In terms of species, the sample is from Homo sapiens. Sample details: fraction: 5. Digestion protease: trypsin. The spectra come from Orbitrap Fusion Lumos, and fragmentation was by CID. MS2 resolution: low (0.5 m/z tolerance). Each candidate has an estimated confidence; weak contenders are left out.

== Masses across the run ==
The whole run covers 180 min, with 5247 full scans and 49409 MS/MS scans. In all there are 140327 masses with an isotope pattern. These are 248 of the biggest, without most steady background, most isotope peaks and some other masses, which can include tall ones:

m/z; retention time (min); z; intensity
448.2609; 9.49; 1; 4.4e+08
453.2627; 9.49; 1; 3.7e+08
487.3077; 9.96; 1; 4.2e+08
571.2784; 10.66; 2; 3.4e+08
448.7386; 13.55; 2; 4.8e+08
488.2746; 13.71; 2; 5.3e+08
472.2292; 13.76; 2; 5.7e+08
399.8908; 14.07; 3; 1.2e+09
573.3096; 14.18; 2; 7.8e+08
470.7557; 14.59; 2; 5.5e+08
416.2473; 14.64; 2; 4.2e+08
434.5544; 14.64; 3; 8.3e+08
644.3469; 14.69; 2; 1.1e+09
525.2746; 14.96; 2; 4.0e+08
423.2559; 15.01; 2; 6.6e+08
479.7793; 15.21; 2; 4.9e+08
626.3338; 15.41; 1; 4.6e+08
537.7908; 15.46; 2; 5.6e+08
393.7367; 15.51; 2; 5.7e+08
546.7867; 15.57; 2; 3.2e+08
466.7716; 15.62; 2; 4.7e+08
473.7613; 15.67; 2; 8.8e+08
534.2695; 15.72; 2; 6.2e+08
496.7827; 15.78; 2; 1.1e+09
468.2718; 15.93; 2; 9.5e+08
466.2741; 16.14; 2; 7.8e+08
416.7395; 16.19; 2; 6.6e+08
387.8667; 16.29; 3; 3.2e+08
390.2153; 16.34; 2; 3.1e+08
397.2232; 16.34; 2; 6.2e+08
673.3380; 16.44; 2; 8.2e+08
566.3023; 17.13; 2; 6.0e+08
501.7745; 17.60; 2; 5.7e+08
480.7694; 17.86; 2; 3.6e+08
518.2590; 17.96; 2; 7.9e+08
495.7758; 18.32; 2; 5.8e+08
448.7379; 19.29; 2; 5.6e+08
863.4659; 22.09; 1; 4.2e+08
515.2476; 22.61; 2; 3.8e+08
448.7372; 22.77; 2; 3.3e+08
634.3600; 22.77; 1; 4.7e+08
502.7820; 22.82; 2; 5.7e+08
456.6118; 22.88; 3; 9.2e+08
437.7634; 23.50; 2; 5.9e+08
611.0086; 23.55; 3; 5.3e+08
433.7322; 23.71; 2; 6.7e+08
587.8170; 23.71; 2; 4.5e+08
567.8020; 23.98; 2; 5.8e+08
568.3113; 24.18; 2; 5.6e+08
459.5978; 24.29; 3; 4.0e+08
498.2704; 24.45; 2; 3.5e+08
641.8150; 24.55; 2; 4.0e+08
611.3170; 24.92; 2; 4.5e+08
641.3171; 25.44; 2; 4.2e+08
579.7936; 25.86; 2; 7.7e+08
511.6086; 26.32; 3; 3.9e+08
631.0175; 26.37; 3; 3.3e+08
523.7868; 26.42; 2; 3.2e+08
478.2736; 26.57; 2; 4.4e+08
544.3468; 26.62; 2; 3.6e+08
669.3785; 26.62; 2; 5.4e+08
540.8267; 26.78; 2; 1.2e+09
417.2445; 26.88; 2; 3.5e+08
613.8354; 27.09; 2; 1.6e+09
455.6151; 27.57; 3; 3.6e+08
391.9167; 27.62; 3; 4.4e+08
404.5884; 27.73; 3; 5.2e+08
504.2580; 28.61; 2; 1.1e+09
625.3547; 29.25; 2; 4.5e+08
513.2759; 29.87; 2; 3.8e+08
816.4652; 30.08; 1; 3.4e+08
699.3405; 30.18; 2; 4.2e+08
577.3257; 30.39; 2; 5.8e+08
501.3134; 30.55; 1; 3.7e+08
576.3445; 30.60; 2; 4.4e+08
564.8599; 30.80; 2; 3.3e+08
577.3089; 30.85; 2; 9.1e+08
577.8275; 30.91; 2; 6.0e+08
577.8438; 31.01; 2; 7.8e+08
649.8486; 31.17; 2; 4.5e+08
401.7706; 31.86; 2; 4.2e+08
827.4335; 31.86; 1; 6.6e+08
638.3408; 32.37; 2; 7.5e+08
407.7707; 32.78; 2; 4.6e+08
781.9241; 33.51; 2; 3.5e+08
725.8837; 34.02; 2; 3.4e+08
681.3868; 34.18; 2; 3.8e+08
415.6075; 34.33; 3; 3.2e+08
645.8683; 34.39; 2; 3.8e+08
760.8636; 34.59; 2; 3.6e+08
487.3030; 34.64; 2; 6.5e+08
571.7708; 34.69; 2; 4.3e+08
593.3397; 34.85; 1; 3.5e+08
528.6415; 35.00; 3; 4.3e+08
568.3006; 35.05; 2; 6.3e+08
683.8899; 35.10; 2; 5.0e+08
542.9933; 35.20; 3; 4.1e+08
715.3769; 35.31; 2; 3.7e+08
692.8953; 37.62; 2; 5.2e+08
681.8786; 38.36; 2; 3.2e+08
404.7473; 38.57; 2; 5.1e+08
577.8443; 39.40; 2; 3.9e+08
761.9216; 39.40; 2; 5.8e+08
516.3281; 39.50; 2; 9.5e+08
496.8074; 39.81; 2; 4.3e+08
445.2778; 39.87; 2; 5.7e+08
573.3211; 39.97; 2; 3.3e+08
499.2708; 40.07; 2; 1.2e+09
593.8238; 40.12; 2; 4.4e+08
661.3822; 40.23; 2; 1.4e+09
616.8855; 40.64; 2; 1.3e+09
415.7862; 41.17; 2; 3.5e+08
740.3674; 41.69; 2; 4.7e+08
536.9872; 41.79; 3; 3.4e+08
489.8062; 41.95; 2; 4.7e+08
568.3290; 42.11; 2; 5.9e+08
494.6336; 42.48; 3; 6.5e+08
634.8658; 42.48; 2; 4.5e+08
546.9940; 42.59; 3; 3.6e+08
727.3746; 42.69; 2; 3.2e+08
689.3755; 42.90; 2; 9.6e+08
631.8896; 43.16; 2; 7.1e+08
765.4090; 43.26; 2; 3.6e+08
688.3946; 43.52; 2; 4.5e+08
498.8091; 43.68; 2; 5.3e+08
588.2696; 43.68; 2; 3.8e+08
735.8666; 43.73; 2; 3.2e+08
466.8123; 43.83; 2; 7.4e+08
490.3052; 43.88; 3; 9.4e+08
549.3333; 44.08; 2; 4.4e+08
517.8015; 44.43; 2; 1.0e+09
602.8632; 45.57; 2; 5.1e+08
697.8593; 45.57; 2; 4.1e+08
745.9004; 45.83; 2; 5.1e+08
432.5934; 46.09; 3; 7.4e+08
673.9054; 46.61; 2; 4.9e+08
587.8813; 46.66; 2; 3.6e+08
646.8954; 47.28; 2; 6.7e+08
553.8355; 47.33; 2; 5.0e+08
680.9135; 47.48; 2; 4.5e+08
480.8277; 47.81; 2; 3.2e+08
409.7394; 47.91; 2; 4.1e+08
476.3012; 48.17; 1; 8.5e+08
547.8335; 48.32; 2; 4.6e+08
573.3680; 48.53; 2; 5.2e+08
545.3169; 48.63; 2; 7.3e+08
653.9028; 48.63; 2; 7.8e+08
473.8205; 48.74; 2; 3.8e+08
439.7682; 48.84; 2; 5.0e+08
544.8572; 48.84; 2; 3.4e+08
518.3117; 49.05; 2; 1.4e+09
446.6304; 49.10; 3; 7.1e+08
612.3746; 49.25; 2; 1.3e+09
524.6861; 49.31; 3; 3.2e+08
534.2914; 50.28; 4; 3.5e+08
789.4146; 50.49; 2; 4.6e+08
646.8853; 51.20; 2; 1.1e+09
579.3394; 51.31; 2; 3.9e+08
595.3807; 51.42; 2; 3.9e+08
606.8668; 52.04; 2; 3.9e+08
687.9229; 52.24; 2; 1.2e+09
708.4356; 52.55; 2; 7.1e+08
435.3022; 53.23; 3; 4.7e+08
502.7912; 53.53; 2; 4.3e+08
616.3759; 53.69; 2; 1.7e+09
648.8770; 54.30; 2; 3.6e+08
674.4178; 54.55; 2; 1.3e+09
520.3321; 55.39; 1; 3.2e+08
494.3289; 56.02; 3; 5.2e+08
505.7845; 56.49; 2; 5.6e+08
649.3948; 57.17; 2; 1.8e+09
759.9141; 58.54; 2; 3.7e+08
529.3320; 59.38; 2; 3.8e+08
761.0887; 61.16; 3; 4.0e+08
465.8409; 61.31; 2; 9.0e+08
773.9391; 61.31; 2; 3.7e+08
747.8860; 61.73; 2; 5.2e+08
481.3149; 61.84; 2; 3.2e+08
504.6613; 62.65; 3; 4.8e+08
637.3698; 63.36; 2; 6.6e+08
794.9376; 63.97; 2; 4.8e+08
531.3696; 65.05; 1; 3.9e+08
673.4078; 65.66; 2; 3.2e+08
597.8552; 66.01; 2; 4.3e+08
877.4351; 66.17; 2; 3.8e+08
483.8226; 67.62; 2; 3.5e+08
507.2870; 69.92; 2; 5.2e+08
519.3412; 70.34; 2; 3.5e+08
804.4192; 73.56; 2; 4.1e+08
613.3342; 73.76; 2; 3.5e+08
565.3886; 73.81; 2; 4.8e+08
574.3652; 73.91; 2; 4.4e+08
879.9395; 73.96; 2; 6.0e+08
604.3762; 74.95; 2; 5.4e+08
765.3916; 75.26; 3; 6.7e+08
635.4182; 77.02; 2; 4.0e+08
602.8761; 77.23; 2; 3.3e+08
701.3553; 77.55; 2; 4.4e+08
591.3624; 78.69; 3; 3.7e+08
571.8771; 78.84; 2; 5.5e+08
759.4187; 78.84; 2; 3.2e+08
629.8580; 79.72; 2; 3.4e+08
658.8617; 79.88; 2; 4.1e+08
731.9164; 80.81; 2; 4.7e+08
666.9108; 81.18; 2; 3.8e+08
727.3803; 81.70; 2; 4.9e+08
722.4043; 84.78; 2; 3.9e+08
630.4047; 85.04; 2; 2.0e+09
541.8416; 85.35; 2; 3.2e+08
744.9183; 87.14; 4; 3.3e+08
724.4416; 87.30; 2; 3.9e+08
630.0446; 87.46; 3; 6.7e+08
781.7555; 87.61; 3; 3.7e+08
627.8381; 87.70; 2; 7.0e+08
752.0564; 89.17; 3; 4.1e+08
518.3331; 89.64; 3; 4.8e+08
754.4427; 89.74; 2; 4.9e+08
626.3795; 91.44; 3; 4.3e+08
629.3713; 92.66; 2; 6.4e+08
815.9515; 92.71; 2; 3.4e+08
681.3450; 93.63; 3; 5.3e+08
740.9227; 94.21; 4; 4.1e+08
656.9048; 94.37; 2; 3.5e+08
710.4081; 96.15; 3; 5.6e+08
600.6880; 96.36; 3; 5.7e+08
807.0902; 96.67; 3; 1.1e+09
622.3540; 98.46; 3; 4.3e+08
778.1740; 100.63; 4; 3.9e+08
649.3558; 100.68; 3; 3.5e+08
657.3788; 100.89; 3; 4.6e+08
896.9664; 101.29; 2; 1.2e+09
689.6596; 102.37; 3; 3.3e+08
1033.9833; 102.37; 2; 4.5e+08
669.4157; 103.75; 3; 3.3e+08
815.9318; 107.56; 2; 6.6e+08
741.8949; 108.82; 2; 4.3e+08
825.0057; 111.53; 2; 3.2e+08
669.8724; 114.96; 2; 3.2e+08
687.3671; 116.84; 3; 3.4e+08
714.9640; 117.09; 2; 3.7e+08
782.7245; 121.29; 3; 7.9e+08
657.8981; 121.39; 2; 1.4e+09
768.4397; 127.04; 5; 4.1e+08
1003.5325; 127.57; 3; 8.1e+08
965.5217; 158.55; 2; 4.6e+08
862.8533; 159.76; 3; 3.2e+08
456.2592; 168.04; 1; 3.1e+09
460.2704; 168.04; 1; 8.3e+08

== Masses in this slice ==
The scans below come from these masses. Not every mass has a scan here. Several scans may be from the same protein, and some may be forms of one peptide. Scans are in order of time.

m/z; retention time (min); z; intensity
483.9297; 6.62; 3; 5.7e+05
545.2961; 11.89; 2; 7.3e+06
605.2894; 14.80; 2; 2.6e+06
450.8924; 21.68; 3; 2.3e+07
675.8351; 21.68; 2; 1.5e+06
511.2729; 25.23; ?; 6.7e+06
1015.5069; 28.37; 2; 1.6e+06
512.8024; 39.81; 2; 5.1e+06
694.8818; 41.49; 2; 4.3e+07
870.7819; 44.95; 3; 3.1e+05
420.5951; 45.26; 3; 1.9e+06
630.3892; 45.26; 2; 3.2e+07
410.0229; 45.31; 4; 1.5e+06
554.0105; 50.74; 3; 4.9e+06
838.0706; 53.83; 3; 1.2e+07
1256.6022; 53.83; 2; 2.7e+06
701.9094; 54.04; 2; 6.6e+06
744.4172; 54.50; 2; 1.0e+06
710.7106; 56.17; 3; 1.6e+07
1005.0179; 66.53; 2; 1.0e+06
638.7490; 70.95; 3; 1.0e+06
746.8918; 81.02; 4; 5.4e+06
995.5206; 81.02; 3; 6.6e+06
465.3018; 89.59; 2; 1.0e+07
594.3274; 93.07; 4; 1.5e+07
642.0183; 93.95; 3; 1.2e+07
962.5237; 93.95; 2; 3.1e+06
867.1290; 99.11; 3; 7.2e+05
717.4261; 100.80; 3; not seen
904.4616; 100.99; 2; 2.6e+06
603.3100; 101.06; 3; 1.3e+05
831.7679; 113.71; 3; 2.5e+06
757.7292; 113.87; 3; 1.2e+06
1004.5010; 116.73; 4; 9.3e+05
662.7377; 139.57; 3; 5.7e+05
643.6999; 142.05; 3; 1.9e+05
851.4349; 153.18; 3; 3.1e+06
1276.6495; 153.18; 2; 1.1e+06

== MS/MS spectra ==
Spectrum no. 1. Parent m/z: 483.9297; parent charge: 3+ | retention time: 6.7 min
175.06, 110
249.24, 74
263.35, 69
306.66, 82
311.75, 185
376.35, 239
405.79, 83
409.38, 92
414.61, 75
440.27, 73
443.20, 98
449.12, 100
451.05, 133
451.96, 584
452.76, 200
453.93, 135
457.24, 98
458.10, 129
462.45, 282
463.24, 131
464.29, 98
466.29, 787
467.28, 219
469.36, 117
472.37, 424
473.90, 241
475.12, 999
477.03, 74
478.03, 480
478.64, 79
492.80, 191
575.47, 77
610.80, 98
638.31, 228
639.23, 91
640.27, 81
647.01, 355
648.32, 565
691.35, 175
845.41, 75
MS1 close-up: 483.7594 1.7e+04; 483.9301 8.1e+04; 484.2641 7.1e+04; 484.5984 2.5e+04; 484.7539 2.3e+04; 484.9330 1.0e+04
Peak identities: {"175.06": "y1", "466.29": "y4", "311.75": "y5^2+", "376.35": "y6^2+", "575.47": "y10^2+", "263.35": "b3^2+", "306.66": "b4^2+", "414.61": "b6^2+", "492.80": "b7^2+", "638.31": "b10^2+", "405.79": "b6-H2O^2+", "478.03": "precursor-H2O^3+", "467.28": "y4 isotope"}
ID: (+229.16)-ASHSSERPPPR (99%)

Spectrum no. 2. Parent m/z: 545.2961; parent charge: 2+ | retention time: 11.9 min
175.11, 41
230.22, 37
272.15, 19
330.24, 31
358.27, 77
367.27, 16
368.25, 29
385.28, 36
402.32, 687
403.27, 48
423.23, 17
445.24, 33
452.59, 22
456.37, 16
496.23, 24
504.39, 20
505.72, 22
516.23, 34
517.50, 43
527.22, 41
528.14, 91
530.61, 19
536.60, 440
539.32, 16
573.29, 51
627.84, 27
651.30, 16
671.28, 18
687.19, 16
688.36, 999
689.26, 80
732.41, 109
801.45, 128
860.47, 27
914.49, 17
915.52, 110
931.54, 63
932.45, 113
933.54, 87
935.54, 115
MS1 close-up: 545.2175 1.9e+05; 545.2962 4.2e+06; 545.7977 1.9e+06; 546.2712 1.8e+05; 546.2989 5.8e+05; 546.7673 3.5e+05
Peak identities: {"175.11": "y1", "402.32": "y3", "732.41": "y6", "358.27": "b1", "445.24": "b2", "573.29": "b3", "688.36": "b4", "801.45": "b5", "915.52": "b6", "385.28": "y3-NH3", "330.24": "a1", "536.60": "precursor-H2O^2+", "403.27": "y3 isotope", "689.26": "b4 isotope"}
ID: (+229.16)-QSQDLNR (99%)

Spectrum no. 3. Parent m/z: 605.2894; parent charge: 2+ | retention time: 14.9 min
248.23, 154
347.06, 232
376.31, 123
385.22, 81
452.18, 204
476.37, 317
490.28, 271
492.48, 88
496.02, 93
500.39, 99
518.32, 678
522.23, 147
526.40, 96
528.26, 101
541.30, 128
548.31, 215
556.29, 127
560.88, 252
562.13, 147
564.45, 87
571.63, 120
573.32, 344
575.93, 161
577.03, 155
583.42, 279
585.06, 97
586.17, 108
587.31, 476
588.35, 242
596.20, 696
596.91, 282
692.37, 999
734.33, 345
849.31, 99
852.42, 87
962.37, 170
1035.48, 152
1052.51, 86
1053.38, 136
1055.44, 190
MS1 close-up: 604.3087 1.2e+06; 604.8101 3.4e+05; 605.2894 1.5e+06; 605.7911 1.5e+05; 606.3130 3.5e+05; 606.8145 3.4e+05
Peak identities: {"518.32": "y4", "734.33": "y6", "849.31": "y7", "476.37": "b2", "692.37": "b4", "1035.48": "b7", "596.20": "precursor-H2O^2+"}
ID: (+229.16)-MDTDQNTR (98%)

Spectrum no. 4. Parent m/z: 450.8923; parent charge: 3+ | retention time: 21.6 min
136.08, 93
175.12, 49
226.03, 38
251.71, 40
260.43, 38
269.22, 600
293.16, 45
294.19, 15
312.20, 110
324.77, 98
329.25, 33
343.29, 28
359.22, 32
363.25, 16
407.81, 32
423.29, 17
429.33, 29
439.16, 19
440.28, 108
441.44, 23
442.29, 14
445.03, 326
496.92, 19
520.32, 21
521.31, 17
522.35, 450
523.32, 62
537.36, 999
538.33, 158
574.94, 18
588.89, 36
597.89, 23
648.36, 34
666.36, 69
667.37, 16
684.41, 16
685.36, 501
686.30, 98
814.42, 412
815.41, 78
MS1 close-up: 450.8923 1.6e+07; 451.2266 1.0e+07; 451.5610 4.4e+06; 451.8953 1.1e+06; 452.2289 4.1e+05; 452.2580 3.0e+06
Peak identities: {"175.12": "y1", "312.20": "y2", "440.28": "y3", "537.36": "y4", "269.22": "y4^2+", "666.36": "y5", "359.22": "b1", "522.35": "b2", "685.36": "b3", "814.42": "b4", "407.81": "b4^2+", "588.89": "b7^2+", "648.36": "y5-H2O", "324.77": "y5-H2O^2+", "445.03": "precursor-H2O^3+", "136.08": "imm Y", "441.44": "y3 isotope", "523.32": "b2 isotope", "538.33": "y4 isotope", "686.30": "b3 isotope", "815.41": "b4 isotope"}
ID: (+229.16)-EYYEPQHR (99%)

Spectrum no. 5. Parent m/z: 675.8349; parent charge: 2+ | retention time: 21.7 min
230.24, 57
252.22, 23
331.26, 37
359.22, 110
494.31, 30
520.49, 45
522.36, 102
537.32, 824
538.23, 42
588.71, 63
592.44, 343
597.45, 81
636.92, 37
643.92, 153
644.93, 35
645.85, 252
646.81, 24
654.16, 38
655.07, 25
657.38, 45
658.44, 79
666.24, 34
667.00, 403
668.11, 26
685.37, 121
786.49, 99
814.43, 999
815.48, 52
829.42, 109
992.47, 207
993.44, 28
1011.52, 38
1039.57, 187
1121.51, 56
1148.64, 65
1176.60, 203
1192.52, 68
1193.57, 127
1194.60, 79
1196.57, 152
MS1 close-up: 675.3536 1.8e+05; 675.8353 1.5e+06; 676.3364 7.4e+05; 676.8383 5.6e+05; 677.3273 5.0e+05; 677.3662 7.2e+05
The same neutral mass as scan 4, in a different charge state and at about the same time. Recurring here: scan 4's b1, b2, b3, b4, y4 and y5.
Peak identities: {"537.32": "y4", "666.24": "y5", "829.42": "y6", "992.47": "y7", "359.22": "b1", "522.36": "b2", "685.37": "b3", "814.43": "b4", "1039.57": "b6", "1176.60": "b7", "331.26": "a1", "494.31": "a2", "657.38": "a3", "786.49": "a4", "1011.52": "a6", "1148.64": "a7", "667.00": "precursor-H2O^2+", "538.23": "y4 isotope", "815.48": "b4 isotope", "993.44": "y7 isotope"}
ID: (+229.16)-EYYEPQHR (99%)

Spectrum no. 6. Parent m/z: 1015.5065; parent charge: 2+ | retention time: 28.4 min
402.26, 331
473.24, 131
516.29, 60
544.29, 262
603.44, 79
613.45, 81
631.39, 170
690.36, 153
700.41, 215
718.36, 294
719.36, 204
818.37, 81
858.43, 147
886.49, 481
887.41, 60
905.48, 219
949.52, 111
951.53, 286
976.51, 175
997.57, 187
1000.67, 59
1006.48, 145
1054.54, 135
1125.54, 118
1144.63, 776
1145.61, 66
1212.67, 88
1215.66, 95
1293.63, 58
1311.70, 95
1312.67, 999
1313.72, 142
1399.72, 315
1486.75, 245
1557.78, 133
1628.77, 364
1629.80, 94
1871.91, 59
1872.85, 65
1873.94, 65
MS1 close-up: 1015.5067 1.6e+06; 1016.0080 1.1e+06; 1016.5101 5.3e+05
Peak identities: {"719.36": "y8", "818.37": "y9", "905.48": "y10", "976.51": "y11", "1144.63": "y13", "1215.66": "y14", "1312.67": "y15", "1399.72": "y16", "1486.75": "y17", "1557.78": "y18", "1628.77": "y19", "402.26": "b2", "473.24": "b3", "544.29": "b4", "631.39": "b5", "718.36": "b6", "886.49": "b8", "1054.54": "b10", "1125.54": "b11", "1212.67": "b12", "1311.70": "b13", "613.45": "b5-H2O", "700.41": "b6-H2O", "1293.63": "b13-H2O", "516.29": "a4", "603.44": "a5", "690.36": "a6", "858.43": "a8", "1006.48": "precursor-H2O^2+", "1145.61": "y13 isotope", "1313.72": "y15 isotope", "1629.80": "y19 isotope"}
ID: (+229.16)-GDAASSPAPAASVGSSQGGAR (99%)

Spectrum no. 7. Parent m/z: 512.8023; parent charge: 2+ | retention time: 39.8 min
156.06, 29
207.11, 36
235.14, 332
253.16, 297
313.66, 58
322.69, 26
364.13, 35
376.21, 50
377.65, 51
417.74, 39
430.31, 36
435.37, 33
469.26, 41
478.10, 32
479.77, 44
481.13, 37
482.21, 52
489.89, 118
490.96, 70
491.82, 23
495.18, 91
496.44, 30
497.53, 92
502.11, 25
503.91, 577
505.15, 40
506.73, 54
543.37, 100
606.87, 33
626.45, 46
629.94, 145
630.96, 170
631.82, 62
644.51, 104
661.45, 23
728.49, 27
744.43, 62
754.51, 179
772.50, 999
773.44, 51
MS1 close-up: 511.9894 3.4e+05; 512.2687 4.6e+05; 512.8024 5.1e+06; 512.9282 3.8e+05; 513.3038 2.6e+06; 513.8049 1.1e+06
Peak identities: {"156.06": "y1", "253.16": "y2", "482.21": "y4", "430.31": "b2", "543.37": "b3", "644.51": "b4", "772.50": "b5", "235.14": "y2-H2O", "364.13": "y3-NH3", "626.45": "b4-H2O", "754.51": "b5-H2O", "503.91": "precursor-H2O^2+", "773.44": "b5 isotope"}
ID: (+229.16)-SILTQPH (99%)

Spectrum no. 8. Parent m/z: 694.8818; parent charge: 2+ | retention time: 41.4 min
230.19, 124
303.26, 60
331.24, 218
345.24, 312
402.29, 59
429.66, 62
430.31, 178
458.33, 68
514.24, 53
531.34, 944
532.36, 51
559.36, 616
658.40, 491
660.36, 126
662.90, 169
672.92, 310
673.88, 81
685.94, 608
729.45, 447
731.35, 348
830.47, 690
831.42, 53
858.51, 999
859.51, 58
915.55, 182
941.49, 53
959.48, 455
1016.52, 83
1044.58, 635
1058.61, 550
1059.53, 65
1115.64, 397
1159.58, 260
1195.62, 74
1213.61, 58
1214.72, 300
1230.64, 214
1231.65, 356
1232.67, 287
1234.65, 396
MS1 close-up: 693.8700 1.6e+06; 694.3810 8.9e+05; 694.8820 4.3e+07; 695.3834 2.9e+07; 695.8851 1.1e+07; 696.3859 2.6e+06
Peak identities: {"345.24": "y3", "531.34": "y5", "660.36": "y6", "731.35": "y7", "830.47": "y8", "959.48": "y9", "1058.61": "y10", "331.24": "b1", "430.31": "b2", "559.36": "b3", "658.40": "b4", "729.45": "b5", "858.51": "b6", "915.55": "b7", "1044.58": "b8", "1115.64": "b9", "1214.72": "b10", "514.24": "y5-NH3", "941.49": "y9-H2O", "303.26": "a1", "402.29": "a2", "1016.52": "a8", "685.94": "precursor-H2O^2+", "532.36": "y5 isotope", "831.42": "y8 isotope", "859.51": "b6 isotope", "1059.53": "y10 isotope"}
ID: (+229.16)-TVEVAEGEAVR (99%)

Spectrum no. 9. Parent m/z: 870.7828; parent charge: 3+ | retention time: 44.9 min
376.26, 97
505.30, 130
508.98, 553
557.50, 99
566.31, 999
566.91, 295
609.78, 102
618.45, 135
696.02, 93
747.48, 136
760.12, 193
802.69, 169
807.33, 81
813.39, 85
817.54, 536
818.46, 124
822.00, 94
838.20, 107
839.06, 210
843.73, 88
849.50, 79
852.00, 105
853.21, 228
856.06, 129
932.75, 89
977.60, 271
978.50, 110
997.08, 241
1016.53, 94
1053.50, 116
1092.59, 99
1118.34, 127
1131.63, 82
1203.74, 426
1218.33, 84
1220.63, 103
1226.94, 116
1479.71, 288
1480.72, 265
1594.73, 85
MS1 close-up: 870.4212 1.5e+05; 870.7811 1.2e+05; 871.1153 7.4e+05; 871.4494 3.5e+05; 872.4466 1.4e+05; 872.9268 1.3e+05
Peak identities: {"376.26": "y1", "505.30": "y2", "618.45": "y3", "747.48": "y4", "977.60": "y6", "1092.59": "y7", "1220.63": "y8", "1479.71": "y11", "1594.73": "y12", "1016.53": "b5", "508.98": "b5^2+", "1131.63": "b6", "566.31": "b6^2+", "609.78": "b7^2+", "696.02": "b9^2+", "760.12": "b10^2+", "817.54": "b11^2+", "932.75": "b13^2+", "997.08": "b14^2+", "1053.50": "b15^2+", "1118.34": "b16^2+", "978.50": "y6 isotope", "1480.72": "y11 isotope"}
ID: (+229.16)-K(+229.16)QGEDN(+0.98)STAQDTEELEK(+229.16) (98%)

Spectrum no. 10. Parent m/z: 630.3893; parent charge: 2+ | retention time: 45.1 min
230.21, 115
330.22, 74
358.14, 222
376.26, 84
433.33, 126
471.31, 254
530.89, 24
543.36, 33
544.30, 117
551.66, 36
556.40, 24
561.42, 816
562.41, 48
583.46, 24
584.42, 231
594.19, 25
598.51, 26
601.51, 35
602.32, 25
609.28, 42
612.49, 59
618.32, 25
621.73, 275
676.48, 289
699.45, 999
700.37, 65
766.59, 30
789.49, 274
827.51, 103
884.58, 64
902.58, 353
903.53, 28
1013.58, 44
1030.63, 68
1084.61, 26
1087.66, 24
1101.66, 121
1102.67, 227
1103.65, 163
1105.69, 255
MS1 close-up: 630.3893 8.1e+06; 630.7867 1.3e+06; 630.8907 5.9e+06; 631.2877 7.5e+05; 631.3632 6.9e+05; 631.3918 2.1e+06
Peak identities: {"376.26": "y1", "433.33": "y2", "561.42": "y3", "676.48": "y4", "789.49": "y5", "902.58": "y6", "358.14": "b1", "471.31": "b2", "584.42": "b3", "699.45": "b4", "827.51": "b5", "543.36": "y3-H2O", "544.30": "y3-NH3", "330.22": "a1", "556.40": "a3", "621.73": "precursor-H2O^2+", "562.41": "y3 isotope", "700.37": "b4 isotope", "903.53": "y6 isotope"}
ID: (+229.16)-QLIDQGK(+229.16) (99%)

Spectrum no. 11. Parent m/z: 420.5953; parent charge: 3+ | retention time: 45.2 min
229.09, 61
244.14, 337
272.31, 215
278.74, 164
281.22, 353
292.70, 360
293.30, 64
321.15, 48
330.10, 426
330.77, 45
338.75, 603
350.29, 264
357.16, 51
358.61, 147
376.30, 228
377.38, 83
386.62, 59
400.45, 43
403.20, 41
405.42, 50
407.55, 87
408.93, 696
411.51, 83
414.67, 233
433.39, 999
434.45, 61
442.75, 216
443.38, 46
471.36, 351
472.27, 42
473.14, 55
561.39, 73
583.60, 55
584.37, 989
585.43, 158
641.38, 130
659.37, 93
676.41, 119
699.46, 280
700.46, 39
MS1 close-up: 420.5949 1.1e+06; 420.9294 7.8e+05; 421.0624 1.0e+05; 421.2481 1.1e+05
The same neutral mass as scan 10, at another charge and at about the same time. Recurring here: scan 10's b2, b3, b4, y1, y2, y3 and y4.
Peak identities: {"376.30": "y1", "433.39": "y2", "561.39": "y3", "281.22": "y3^2+", "676.41": "y4", "338.75": "y4^2+", "471.36": "b2", "584.37": "b3", "699.46": "b4", "350.29": "b4^2+", "442.75": "b6^2+", "659.37": "y4-NH3", "405.42": "b5-H2O^2+", "377.38": "y1 isotope", "434.45": "y2 isotope", "472.27": "b2 isotope", "585.43": "b3 isotope", "700.46": "b4 isotope"}
ID: (+229.16)-QLIDQGK(+229.16) (99%)

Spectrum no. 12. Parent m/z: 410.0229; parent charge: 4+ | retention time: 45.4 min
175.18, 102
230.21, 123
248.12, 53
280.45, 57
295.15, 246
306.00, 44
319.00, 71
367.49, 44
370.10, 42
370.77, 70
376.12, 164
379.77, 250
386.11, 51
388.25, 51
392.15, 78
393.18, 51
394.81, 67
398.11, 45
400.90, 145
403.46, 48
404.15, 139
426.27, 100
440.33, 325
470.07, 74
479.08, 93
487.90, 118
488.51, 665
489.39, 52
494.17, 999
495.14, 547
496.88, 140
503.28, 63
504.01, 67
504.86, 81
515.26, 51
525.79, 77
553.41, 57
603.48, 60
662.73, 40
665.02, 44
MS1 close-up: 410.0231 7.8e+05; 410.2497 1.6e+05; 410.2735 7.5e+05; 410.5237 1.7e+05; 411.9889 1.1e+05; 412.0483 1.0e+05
Peak identities: {"175.18": "y1", "379.77": "y4^2+", "525.79": "y6^2+", "376.12": "b2^2+", "440.33": "b3^2+", "496.88": "b4^2+", "553.41": "b5^2+", "487.90": "b4-H2O^2+"}
ID: (+229.16)-K(+229.16)YEIIK(+229.16)R (90%)

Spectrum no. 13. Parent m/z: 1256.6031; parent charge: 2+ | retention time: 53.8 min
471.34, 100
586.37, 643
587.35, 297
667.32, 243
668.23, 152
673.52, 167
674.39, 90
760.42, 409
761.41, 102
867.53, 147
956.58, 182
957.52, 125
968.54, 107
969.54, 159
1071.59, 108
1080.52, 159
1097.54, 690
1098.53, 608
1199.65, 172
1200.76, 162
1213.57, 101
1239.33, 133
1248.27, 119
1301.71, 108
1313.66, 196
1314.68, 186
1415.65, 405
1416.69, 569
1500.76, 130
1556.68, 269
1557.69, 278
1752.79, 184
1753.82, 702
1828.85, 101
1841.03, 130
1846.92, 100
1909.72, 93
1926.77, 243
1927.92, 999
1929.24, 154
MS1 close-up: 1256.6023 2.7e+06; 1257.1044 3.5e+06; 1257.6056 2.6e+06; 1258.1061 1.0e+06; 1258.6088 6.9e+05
Peak identities: {"667.32": "y5", "867.53": "y7", "968.54": "y8", "1097.54": "y9", "1313.66": "y11", "1556.68": "y14", "1752.79": "y16", "1926.77": "y18", "471.34": "b2", "586.37": "b3", "673.52": "b4", "760.42": "b5", "956.58": "b7", "1199.65": "b10", "1415.65": "b12", "1080.52": "y9-NH3", "1828.85": "b16-NH3", "587.35": "b3 isotope", "674.39": "b4 isotope", "761.41": "b5 isotope", "957.52": "b7 isotope", "1098.53": "y9 isotope", "1200.76": "b10 isotope", "1314.68": "y11 isotope", "1557.69": "y14 isotope"}
ID: (+229.16)-QIDSSPVGGETDETTVSQNYR (99%)

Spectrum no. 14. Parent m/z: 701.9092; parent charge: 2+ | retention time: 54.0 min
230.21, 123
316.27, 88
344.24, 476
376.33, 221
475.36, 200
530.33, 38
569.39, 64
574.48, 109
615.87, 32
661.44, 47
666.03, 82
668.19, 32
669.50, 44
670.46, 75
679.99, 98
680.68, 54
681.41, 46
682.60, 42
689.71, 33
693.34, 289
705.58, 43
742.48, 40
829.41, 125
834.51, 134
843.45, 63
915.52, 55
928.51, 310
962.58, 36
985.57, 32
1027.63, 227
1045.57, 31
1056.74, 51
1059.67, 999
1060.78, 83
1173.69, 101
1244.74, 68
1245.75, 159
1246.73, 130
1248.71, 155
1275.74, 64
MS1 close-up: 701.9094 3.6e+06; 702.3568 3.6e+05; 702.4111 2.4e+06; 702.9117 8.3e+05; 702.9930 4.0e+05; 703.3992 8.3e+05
Peak identities: {"376.33": "y1", "475.36": "y2", "574.48": "y3", "705.58": "y4", "834.51": "y5", "962.58": "y6", "1059.67": "y7", "530.33": "y7^2+", "344.24": "b1", "569.39": "b3", "829.41": "b5", "928.51": "b6", "1027.63": "b7", "681.41": "b4-NH3", "316.27": "a1", "670.46": "a4", "1060.78": "y7 isotope"}
ID: (+229.16)-NPQEMVVK(+229.16) (99%)

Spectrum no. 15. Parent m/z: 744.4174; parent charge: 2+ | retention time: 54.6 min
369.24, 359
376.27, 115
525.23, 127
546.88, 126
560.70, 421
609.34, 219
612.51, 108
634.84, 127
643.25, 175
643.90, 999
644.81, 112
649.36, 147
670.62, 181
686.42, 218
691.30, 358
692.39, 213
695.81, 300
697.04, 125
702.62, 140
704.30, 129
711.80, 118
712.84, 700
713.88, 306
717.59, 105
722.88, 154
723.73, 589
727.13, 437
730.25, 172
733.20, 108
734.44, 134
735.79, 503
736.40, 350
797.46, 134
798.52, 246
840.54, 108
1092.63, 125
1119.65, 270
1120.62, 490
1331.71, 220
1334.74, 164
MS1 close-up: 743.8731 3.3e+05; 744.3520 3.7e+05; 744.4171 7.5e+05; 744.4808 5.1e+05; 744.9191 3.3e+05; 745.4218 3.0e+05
Peak identities: {"369.24": "y4", "797.46": "y6", "691.30": "b4", "1119.65": "b6", "560.70": "b6^2+", "735.79": "precursor-H2O^2+", "736.40": "precursor-NH3^2+"}
ID: (+229.16)-NMTDK(+229.16)APPGV (90%)

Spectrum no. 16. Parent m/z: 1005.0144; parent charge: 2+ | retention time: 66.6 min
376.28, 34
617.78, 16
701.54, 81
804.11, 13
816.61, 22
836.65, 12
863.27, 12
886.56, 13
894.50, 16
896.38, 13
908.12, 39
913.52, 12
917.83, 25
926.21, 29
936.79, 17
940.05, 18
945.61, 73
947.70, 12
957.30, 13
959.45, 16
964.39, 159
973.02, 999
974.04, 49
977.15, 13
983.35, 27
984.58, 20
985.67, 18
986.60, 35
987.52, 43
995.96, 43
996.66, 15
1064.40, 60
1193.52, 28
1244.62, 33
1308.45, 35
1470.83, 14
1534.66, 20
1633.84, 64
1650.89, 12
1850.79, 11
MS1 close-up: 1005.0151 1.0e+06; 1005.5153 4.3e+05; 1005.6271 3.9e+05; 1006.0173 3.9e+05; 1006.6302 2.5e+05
Peak identities: {"376.28": "y1", "701.54": "y4", "816.61": "y5", "945.61": "y6", "1064.40": "b8", "1193.52": "b9", "1308.45": "b10", "1534.66": "b12", "995.96": "precursor-H2O^2+"}
ID: (+229.16)-ENGTGNM(+15.99)DEDLLVK(+229.16) (90%)

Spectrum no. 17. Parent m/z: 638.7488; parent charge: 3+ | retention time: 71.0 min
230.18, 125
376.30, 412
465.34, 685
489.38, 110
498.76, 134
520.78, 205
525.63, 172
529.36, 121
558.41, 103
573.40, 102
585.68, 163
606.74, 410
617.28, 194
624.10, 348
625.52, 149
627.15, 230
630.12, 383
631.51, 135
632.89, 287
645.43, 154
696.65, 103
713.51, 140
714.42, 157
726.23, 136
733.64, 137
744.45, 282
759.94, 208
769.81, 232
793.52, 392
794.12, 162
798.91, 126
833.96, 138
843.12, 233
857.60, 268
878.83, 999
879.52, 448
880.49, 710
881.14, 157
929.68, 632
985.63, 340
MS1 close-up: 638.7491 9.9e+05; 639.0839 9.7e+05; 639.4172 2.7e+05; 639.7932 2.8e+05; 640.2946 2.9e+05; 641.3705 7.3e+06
Peak identities: {"376.30": "y1", "733.64": "y2", "929.68": "y4", "465.34": "y4^2+", "714.42": "y9^2+", "793.52": "y11^2+", "558.41": "b4", "645.43": "b5", "744.45": "b6", "857.60": "b7", "985.63": "b8", "529.36": "y5^2+ or y11^3+", "632.89": "precursor-H2O^3+"}
ID: (+229.16)-VGTASVLQPVK(+229.16)K(+229.16) (99%)

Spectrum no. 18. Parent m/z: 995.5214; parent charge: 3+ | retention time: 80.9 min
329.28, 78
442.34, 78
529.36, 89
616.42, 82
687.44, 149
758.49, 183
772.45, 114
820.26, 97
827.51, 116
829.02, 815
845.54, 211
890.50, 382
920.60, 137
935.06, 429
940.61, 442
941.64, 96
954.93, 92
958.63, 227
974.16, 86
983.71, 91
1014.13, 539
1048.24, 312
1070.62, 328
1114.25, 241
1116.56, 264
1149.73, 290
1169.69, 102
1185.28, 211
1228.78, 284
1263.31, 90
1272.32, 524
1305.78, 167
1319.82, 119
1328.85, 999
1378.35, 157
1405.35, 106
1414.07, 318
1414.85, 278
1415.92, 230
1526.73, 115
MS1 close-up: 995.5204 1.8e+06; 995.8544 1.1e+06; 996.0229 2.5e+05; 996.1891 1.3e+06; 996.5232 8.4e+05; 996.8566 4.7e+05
Peak identities: {"890.50": "y9", "1116.56": "y11", "772.45": "y15^2+", "829.02": "y16^2+", "1014.13": "y20^2+", "1070.62": "y21^2+", "1114.25": "y22^2+", "1149.73": "y23^2+", "1185.28": "y24^2+", "1228.78": "y25^2+", "1272.32": "y26^2+", "329.28": "b1", "442.34": "b2", "529.36": "b3", "616.42": "b4", "687.44": "b5", "758.49": "b6", "845.54": "b7", "958.63": "b8", "935.06": "b17^2+", "983.71": "b18^2+", "1048.24": "b19^2+", "1305.78": "b25^2+", "1526.73": "y15-NH3", "1263.31": "y26-H2O^2+", "1319.82": "y27-H2O^2+", "827.51": "b7-H2O", "940.61": "b8-H2O", "1328.85": "y27^2+ or b12", "941.64": "b8-H2O isotope"}
ID: (+229.16)-VLSSAASLPGSELPSSRPEGSQGGELSR (99%)

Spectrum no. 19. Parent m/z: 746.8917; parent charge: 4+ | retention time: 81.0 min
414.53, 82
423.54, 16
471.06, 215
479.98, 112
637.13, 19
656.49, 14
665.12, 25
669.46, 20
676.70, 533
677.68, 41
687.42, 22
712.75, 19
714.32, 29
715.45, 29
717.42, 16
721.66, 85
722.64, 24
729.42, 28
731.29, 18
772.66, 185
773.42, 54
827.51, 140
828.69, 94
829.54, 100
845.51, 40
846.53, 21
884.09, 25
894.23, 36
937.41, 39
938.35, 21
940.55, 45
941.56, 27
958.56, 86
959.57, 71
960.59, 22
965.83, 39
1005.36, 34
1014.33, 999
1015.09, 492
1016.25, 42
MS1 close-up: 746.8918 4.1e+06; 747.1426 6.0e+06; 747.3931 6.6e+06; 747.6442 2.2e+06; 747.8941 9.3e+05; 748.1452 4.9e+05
The same neutral mass as scan 18, in a different charge state and at about the same time. Shared peaks include scan 18's b5, b7, b8, y15^2+ and y20^2+.
Peak identities: {"772.66": "y15^2+", "1014.33": "y20^2+", "676.70": "y20^3+", "687.42": "b5", "845.51": "b7", "958.56": "b8", "479.98": "b8^2+", "721.66": "b13^2+", "729.42": "y7-NH3", "827.51": "b7-H2O", "940.55": "b8-H2O", "828.69": "b7-H2O isotope", "846.53": "b7 isotope", "941.56": "b8-H2O isotope"}
ID: (+229.16)-VLSSAASLPGSELPSSRPEGSQGGELSR (90%)

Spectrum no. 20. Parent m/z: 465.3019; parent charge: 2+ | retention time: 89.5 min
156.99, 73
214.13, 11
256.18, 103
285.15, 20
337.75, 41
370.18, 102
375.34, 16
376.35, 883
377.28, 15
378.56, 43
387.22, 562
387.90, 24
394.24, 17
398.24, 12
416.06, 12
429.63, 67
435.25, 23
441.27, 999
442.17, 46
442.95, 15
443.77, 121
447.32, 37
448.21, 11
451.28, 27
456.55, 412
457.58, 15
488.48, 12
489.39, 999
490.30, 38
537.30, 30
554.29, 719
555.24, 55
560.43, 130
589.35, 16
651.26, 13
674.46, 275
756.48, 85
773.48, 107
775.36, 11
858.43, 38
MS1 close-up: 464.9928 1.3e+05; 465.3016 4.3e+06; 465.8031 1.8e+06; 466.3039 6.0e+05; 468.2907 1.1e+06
Peak identities: no ion series assigned
ID: no peptide assigned

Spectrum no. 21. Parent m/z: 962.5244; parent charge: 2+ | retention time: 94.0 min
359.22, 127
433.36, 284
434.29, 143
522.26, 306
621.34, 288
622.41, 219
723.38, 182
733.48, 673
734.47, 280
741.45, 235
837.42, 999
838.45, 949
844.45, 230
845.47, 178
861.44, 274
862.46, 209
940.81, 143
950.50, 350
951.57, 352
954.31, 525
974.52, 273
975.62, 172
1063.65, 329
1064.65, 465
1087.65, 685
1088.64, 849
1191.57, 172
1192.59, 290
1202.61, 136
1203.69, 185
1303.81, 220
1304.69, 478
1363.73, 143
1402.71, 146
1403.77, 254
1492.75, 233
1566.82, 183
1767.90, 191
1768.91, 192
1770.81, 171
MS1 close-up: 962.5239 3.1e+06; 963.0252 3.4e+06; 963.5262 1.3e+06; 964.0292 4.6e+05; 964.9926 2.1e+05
Peak identities: {"433.36": "y2", "733.48": "y5", "861.44": "y6", "974.52": "y7", "1087.65": "y8", "1202.61": "y9", "1303.81": "y10", "1402.71": "y11", "359.22": "b1", "522.26": "b2", "621.34": "b3", "837.42": "b5", "950.50": "b6", "1063.65": "b7", "1191.57": "b8", "844.45": "y6-NH3", "734.47": "y5 isotope", "975.62": "y7 isotope"}
ID: (+229.16)-EYVTDLLQGNEGK(+229.16) (99%)

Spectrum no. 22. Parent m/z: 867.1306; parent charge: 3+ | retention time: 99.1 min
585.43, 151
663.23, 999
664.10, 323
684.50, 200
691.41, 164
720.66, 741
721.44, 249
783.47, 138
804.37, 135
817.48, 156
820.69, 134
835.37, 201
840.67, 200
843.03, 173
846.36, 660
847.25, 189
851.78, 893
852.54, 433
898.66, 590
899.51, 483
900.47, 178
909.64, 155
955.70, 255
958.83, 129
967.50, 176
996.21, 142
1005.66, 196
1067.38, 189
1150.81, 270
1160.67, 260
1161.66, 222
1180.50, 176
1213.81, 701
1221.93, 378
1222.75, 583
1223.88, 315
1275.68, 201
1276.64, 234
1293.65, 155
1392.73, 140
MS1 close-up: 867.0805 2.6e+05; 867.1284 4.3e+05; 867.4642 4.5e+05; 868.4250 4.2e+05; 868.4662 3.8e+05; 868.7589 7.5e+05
Peak identities: {"691.41": "y7", "804.37": "y8", "967.50": "y9", "663.23": "y10^2+", "720.66": "y11^2+", "851.78": "y13^2+", "958.83": "y15^2+", "585.43": "b4", "684.50": "b5", "783.47": "b6", "1160.67": "b9", "1275.68": "b10", "898.66": "b7 or b12^2+", "1161.66": "b9 isotope"}
ID: (+229.16)-AAVNVVDFDDK(+229.16)YIVSASGDR (90%)

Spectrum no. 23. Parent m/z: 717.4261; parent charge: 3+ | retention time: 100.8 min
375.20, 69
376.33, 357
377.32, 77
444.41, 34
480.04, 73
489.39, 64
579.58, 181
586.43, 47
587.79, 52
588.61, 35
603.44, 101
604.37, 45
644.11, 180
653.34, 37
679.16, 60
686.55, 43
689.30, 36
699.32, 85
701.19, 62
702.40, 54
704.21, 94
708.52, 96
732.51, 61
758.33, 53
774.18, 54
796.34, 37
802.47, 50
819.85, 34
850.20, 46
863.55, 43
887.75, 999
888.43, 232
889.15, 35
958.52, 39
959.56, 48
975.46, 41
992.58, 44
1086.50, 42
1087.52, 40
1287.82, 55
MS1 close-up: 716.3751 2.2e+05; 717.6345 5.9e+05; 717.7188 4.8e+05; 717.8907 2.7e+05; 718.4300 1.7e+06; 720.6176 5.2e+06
Peak identities: {"376.33": "y1", "863.55": "y5", "887.75": "b5", "444.41": "b5^2+", "1287.82": "b9", "644.11": "b9^2+", "708.52": "b10^2+", "888.43": "b13^2+", "958.52": "y6-H2O", "959.56": "y6-NH3", "699.32": "b10-H2O^2+", "377.32": "y1 isotope"}
ID: (+229.16)-GVSK(+229.16)GSISIQTEEK(+229.16) (95%)

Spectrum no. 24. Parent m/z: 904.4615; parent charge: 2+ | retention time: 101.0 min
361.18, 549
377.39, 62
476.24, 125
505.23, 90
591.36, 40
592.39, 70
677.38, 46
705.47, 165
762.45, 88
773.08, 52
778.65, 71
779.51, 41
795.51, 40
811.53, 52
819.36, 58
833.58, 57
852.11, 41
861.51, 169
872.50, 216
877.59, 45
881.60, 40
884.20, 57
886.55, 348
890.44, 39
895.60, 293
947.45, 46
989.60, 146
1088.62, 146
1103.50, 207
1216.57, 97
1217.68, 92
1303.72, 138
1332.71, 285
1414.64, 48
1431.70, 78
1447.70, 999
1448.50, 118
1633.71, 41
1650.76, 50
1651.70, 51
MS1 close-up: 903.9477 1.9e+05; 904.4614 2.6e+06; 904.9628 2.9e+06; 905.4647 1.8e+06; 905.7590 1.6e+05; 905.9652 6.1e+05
Peak identities: {"361.18": "y2", "476.24": "y3", "591.36": "y4", "819.36": "y6", "947.45": "y7", "1103.50": "y9", "1216.57": "y10", "1303.72": "y11", "1431.70": "y12", "377.39": "b1", "505.23": "b2", "592.39": "b3", "705.47": "b4", "762.45": "b5", "861.51": "b6", "989.60": "b7", "1088.62": "b8", "1217.68": "b9", "1332.71": "b10", "1447.70": "b11", "1633.71": "b12", "1414.64": "y12-NH3", "677.38": "a4", "833.58": "a6", "895.60": "precursor-H2O^2+"}
ID: (+229.16)-FQSIGVQVEDDWR (99%)

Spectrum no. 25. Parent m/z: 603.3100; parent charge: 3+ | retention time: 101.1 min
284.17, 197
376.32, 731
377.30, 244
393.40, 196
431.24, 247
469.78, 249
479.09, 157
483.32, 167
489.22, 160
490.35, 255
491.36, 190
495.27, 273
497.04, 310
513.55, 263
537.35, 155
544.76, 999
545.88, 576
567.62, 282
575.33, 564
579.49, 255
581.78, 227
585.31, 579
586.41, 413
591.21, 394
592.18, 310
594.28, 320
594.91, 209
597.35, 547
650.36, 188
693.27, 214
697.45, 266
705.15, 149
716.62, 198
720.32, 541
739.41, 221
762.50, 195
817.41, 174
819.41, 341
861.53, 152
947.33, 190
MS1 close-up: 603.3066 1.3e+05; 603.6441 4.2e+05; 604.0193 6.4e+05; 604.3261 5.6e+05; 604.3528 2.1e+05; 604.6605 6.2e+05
Same neutral mass as scan 24, at another charge and at about the same time. Recurring here: that scan's b5, b6, y4, y6 and y7.
Peak identities: {"591.21": "y4", "720.32": "y5", "819.41": "y6", "947.33": "y7", "716.62": "y12^2+", "762.50": "b5", "861.53": "b6", "431.24": "b6^2+", "495.27": "b7^2+", "544.76": "b8^2+", "817.41": "b12^2+", "575.33": "b3-NH3", "597.35": "precursor-H2O^3+"}
ID: (+229.16)-FQSIGVQVEDDWR (99%)

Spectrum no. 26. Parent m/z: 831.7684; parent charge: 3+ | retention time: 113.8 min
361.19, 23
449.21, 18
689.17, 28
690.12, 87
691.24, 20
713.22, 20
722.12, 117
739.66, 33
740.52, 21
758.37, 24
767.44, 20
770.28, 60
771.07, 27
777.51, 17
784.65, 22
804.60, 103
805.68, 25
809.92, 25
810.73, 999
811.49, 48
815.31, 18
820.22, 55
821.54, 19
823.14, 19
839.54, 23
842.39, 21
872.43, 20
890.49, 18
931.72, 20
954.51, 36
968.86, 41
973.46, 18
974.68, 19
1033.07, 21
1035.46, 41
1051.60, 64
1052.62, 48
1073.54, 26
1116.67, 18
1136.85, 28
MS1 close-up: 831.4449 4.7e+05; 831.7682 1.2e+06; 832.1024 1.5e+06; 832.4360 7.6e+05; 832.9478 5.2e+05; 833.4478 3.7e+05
Peak identities: {"361.19": "y3", "954.51": "y8", "722.12": "y10^2+", "839.54": "b5", "1051.60": "b7", "1052.62": "b7 isotope"}
ID: (+229.16)-SIFYVPDMK(+229.16)PSM(+15.99)FDVSR (85%)

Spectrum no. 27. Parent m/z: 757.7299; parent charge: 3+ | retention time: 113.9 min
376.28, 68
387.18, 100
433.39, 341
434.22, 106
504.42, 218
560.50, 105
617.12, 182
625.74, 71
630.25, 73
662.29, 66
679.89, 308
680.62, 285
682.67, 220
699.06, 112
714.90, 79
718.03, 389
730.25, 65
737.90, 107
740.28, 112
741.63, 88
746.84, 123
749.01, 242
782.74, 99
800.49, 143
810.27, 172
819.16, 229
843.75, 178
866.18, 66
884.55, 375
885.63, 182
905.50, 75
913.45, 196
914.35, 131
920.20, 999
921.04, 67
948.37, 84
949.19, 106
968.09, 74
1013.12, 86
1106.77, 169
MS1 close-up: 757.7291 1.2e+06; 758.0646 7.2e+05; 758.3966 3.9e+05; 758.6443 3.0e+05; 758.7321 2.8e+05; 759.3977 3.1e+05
Peak identities: {"376.28": "y1", "433.39": "y2", "504.42": "y3", "560.50": "b7^2+", "617.12": "b8^2+", "682.67": "b9^2+", "718.03": "b10^2+", "819.16": "b12^2+", "884.55": "b13^2+", "920.20": "b14^2+", "948.37": "b15^2+", "800.49": "a5", "434.22": "y2 isotope"}
ID: (+229.16)-ILQDEQYLMASDMAGK(+229.16) (90%)

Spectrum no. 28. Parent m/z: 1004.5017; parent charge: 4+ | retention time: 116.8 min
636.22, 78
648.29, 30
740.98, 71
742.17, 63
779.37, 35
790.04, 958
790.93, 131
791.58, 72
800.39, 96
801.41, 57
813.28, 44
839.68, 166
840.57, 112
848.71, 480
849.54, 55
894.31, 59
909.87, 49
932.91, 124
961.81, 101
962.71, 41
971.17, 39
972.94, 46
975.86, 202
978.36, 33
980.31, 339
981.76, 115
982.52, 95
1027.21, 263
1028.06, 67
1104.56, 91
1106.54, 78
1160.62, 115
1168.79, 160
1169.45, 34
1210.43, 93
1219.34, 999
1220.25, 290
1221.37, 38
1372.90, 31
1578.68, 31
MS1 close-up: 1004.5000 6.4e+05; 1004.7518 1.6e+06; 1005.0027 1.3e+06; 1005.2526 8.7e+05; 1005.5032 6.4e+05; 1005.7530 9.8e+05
Peak identities: {"648.29": "y5", "779.37": "y6", "894.31": "y7", "1104.56": "y9", "1578.68": "y13", "790.04": "y13^2+", "981.76": "y17^2+", "1160.62": "y20^2+", "848.71": "b11^2+", "961.81": "b13^2+", "1027.21": "b14^2+", "1168.79": "b17^2+", "1219.34": "b18^2+", "1372.90": "b21^2+", "740.98": "y13-H3PO4^2+", "791.58": "y14-H3PO4^2+", "932.91": "y17-H3PO4^2+", "972.94": "y17-H2O^2+", "1210.43": "y21^2+ or b18-H2O^2+", "980.31": "precursor-H3PO4^4+"}
ID: (+229.16)-LQALK(+229.16)EEPQTVPEMPGETPPLS(+79.97)PIDMESQER (90%)

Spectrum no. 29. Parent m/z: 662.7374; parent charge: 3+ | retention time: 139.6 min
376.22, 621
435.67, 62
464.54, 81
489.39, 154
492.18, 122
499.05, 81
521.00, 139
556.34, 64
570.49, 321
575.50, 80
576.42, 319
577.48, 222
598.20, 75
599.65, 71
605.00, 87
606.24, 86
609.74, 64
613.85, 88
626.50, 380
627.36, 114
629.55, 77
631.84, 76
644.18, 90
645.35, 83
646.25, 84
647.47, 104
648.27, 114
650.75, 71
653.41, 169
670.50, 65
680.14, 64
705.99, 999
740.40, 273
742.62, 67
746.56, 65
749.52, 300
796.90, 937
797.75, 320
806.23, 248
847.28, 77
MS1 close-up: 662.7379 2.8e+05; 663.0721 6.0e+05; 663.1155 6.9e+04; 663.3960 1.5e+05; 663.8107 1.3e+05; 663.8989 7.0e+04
Peak identities: {"376.22": "y1", "489.39": "y2", "576.42": "y3", "647.47": "y4", "492.18": "b8^2+", "521.00": "b9^2+", "570.49": "b10^2+", "613.85": "b11^2+", "670.50": "b12^2+", "705.99": "b13^2+", "749.52": "b14^2+", "806.23": "b15^2+", "629.55": "y4-H2O", "742.62": "y5-H2O", "605.00": "b11-H2O^2+", "796.90": "b15-H2O^2+", "740.40": "b6-NH3 or b14-H2O^2+"}
ID: (+229.16)-GGGQLDLLGVSLASLK(+229.16) (90%)

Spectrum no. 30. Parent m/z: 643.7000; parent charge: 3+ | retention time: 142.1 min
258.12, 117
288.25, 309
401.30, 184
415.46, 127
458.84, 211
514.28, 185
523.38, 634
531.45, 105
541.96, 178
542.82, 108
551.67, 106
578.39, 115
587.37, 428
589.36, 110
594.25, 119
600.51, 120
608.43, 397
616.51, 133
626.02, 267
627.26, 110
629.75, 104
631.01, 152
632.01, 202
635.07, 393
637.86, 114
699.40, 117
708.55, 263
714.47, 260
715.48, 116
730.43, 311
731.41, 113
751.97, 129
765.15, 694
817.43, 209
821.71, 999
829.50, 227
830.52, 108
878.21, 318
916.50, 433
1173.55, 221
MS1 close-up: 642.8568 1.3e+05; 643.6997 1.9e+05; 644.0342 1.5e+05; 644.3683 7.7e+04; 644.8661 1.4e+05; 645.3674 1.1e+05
Peak identities: {"288.25": "y2", "401.30": "y3", "514.28": "y4", "714.47": "y6", "600.51": "y11^2+", "730.43": "b5", "829.50": "b6", "415.46": "b6^2+", "551.67": "b9^2+", "608.43": "b10^2+", "708.55": "b12^2+", "765.15": "b13^2+", "821.71": "b14^2+", "878.21": "b15^2+", "541.96": "y10-H2O^2+", "635.07": "b11-H2O^2+", "699.40": "b12-H2O^2+", "637.86": "precursor-H2O^3+", "715.48": "y6 isotope", "731.41": "b5 isotope", "830.52": "b6 isotope"}
ID: (+229.16)-QN(+0.98)GTVVGTDIAELLLR (80%); or (+229.16)-Q(+0.98)NGTVVGTDIAELLLR (10%)
Positional isomers that this scan does not fully resolve.

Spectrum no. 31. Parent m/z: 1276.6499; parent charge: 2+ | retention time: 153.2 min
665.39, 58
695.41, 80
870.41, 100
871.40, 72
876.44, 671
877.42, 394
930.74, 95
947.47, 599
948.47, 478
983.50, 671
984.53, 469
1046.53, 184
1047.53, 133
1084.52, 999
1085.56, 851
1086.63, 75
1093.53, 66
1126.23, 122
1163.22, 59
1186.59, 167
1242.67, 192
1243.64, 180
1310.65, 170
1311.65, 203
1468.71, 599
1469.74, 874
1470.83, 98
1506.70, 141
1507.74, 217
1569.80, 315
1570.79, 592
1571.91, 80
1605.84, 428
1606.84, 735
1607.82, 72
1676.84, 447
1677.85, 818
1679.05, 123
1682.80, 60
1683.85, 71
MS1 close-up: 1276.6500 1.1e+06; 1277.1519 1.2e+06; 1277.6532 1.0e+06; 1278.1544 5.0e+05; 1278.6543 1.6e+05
Peak identities: {"665.39": "y5", "876.44": "y7", "947.47": "y8", "1046.53": "y9", "1242.67": "y11", "1468.71": "y13", "1569.80": "y14", "1682.80": "y15", "870.41": "b5", "983.50": "b6", "1084.52": "b7", "1310.65": "b9", "1506.70": "b11", "1605.84": "b12", "1676.84": "b13", "871.40": "b5 isotope", "877.42": "y7 isotope", "984.53": "b6 isotope", "1047.53": "y9 isotope", "1085.56": "b7 isotope", "1243.64": "y11 isotope", "1683.85": "y15 isotope"}
ID: (+229.16)-NDTFYLTPEPVVAPNSPIWY (90%)

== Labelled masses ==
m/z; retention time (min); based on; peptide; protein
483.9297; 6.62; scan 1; (+229.16)-ASHSSERPPPR; SEC16A
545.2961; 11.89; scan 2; (+229.16)-QSQDLNR; MTFR1L
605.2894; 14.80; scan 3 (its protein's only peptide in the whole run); (+229.16)-MDTDQNTR; REST (rests on one peptide)
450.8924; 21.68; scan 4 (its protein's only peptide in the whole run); (+229.16)-EYYEPQHR; LTBR (rests on one peptide)
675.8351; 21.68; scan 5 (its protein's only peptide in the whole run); (+229.16)-EYYEPQHR; LTBR (rests on one peptide)
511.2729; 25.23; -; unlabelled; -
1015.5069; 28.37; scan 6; (+229.16)-GDAASSPAPAASVGSSQGGAR; CHTF18
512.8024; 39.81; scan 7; (+229.16)-SILTQPH; SEC16A
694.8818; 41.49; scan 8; (+229.16)-TVEVAEGEAVR; MTDH
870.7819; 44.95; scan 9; (+229.16)-K(+229.16)QGEDN(+0.98)STAQDTEELEK(+229.16); MTDH
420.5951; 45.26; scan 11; (+229.16)-QLIDQGK(+229.16); PGM2
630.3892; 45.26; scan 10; (+229.16)-QLIDQGK(+229.16); PGM2
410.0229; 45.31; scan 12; (+229.16)-K(+229.16)YEIIK(+229.16)R; NUDCD1
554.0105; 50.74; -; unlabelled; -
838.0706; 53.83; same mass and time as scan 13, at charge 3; (+229.16)-QIDSSPVGGETDETTVSQNYR; SEC16A
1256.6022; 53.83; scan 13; (+229.16)-QIDSSPVGGETDETTVSQNYR; SEC16A
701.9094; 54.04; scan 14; (+229.16)-NPQEMVVK(+229.16); TRIP4
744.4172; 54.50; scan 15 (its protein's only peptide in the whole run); (+229.16)-NMTDK(+229.16)APPGV; CAMK2N1 (rests on one peptide)
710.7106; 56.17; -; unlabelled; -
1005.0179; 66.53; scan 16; (+229.16)-ENGTGNM(+15.99)DEDLLVK(+229.16); NCAPD3
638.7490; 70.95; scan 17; (+229.16)-VGTASVLQPVK(+229.16)K(+229.16); QRICH1
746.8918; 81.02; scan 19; (+229.16)-VLSSAASLPGSELPSSRPEGSQGGELSR; SEC16A
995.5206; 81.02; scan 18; (+229.16)-VLSSAASLPGSELPSSRPEGSQGGELSR; SEC16A
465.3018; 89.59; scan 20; unlabelled; -
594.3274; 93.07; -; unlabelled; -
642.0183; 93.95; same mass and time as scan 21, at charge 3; (+229.16)-EYVTDLLQGNEGK(+229.16); TRIP4
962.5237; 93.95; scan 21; (+229.16)-EYVTDLLQGNEGK(+229.16); TRIP4
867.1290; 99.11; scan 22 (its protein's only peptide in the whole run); (+229.16)-AAVNVVDFDDK(+229.16)YIVSASGDR; BTRC (or a close relative) (rests on one peptide)
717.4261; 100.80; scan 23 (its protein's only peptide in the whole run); (+229.16)-GVSK(+229.16)GSISIQTEEK(+229.16); SEMG2 (rests on one peptide)
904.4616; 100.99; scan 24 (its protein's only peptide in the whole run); (+229.16)-FQSIGVQVEDDWR; DLGAP4 (rests on one peptide)
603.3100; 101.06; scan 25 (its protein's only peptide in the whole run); (+229.16)-FQSIGVQVEDDWR; DLGAP4 (rests on one peptide)
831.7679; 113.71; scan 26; (+229.16)-SIFYVPDMK(+229.16)PSM(+15.99)FDVSR; TRAP1
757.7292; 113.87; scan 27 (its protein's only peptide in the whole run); (+229.16)-ILQDEQYLMASDMAGK(+229.16); DCAF4 (rests on one peptide)
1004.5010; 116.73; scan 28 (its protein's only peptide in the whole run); (+229.16)-LQALK(+229.16)EEPQTVPEMPGETPPLS(+79.97)PIDMESQER; JUN (rests on one peptide)
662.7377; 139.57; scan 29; (+229.16)-GGGQLDLLGVSLASLK(+229.16); CHTF18
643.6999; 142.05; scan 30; (+229.16)-QN(+0.98)GTVVGTDIAELLLR (site uncertain); SEC16A
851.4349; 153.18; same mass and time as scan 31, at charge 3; (+229.16)-NDTFYLTPEPVVAPNSPIWY; QRICH1
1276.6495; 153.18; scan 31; (+229.16)-NDTFYLTPEPVVAPNSPIWY; QRICH1

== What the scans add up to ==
- Scans 1, 7, 13, 18, 19 and 30: 5 peptides of Protein transport protein Sec16A (SEC16A, O15027). These scans cover residues 565-585, 1225-1235, 1547-1562, 1832-1838 and 2265-2292 of its 2357 residues.
- Scans 6 and 29: 2 peptides of Chromosome transmission fidelity protein 18 homolog (CHTF18, Q8WVB6). These scans cover residues 59-79 and 212-227 of its 975 residues.
- Scans 8 and 9: 2 peptides of Protein LYRIC (MTDH, Q86UE4). These scans cover residues 132-142 and 451-467 of its 582 residues.
- Scans 14 and 21: 2 peptides of Activating signal cointegrator 1 (TRIP4, Q15650). These scans cover residues 47-59 and 543-550 of its 581 residues.
- Scans 17 and 31: 2 peptides of Transcriptional regulator QRICH1 (QRICH1, Q2TAL8). These scans cover residues 236-247 and 721-740 of its 776 residues.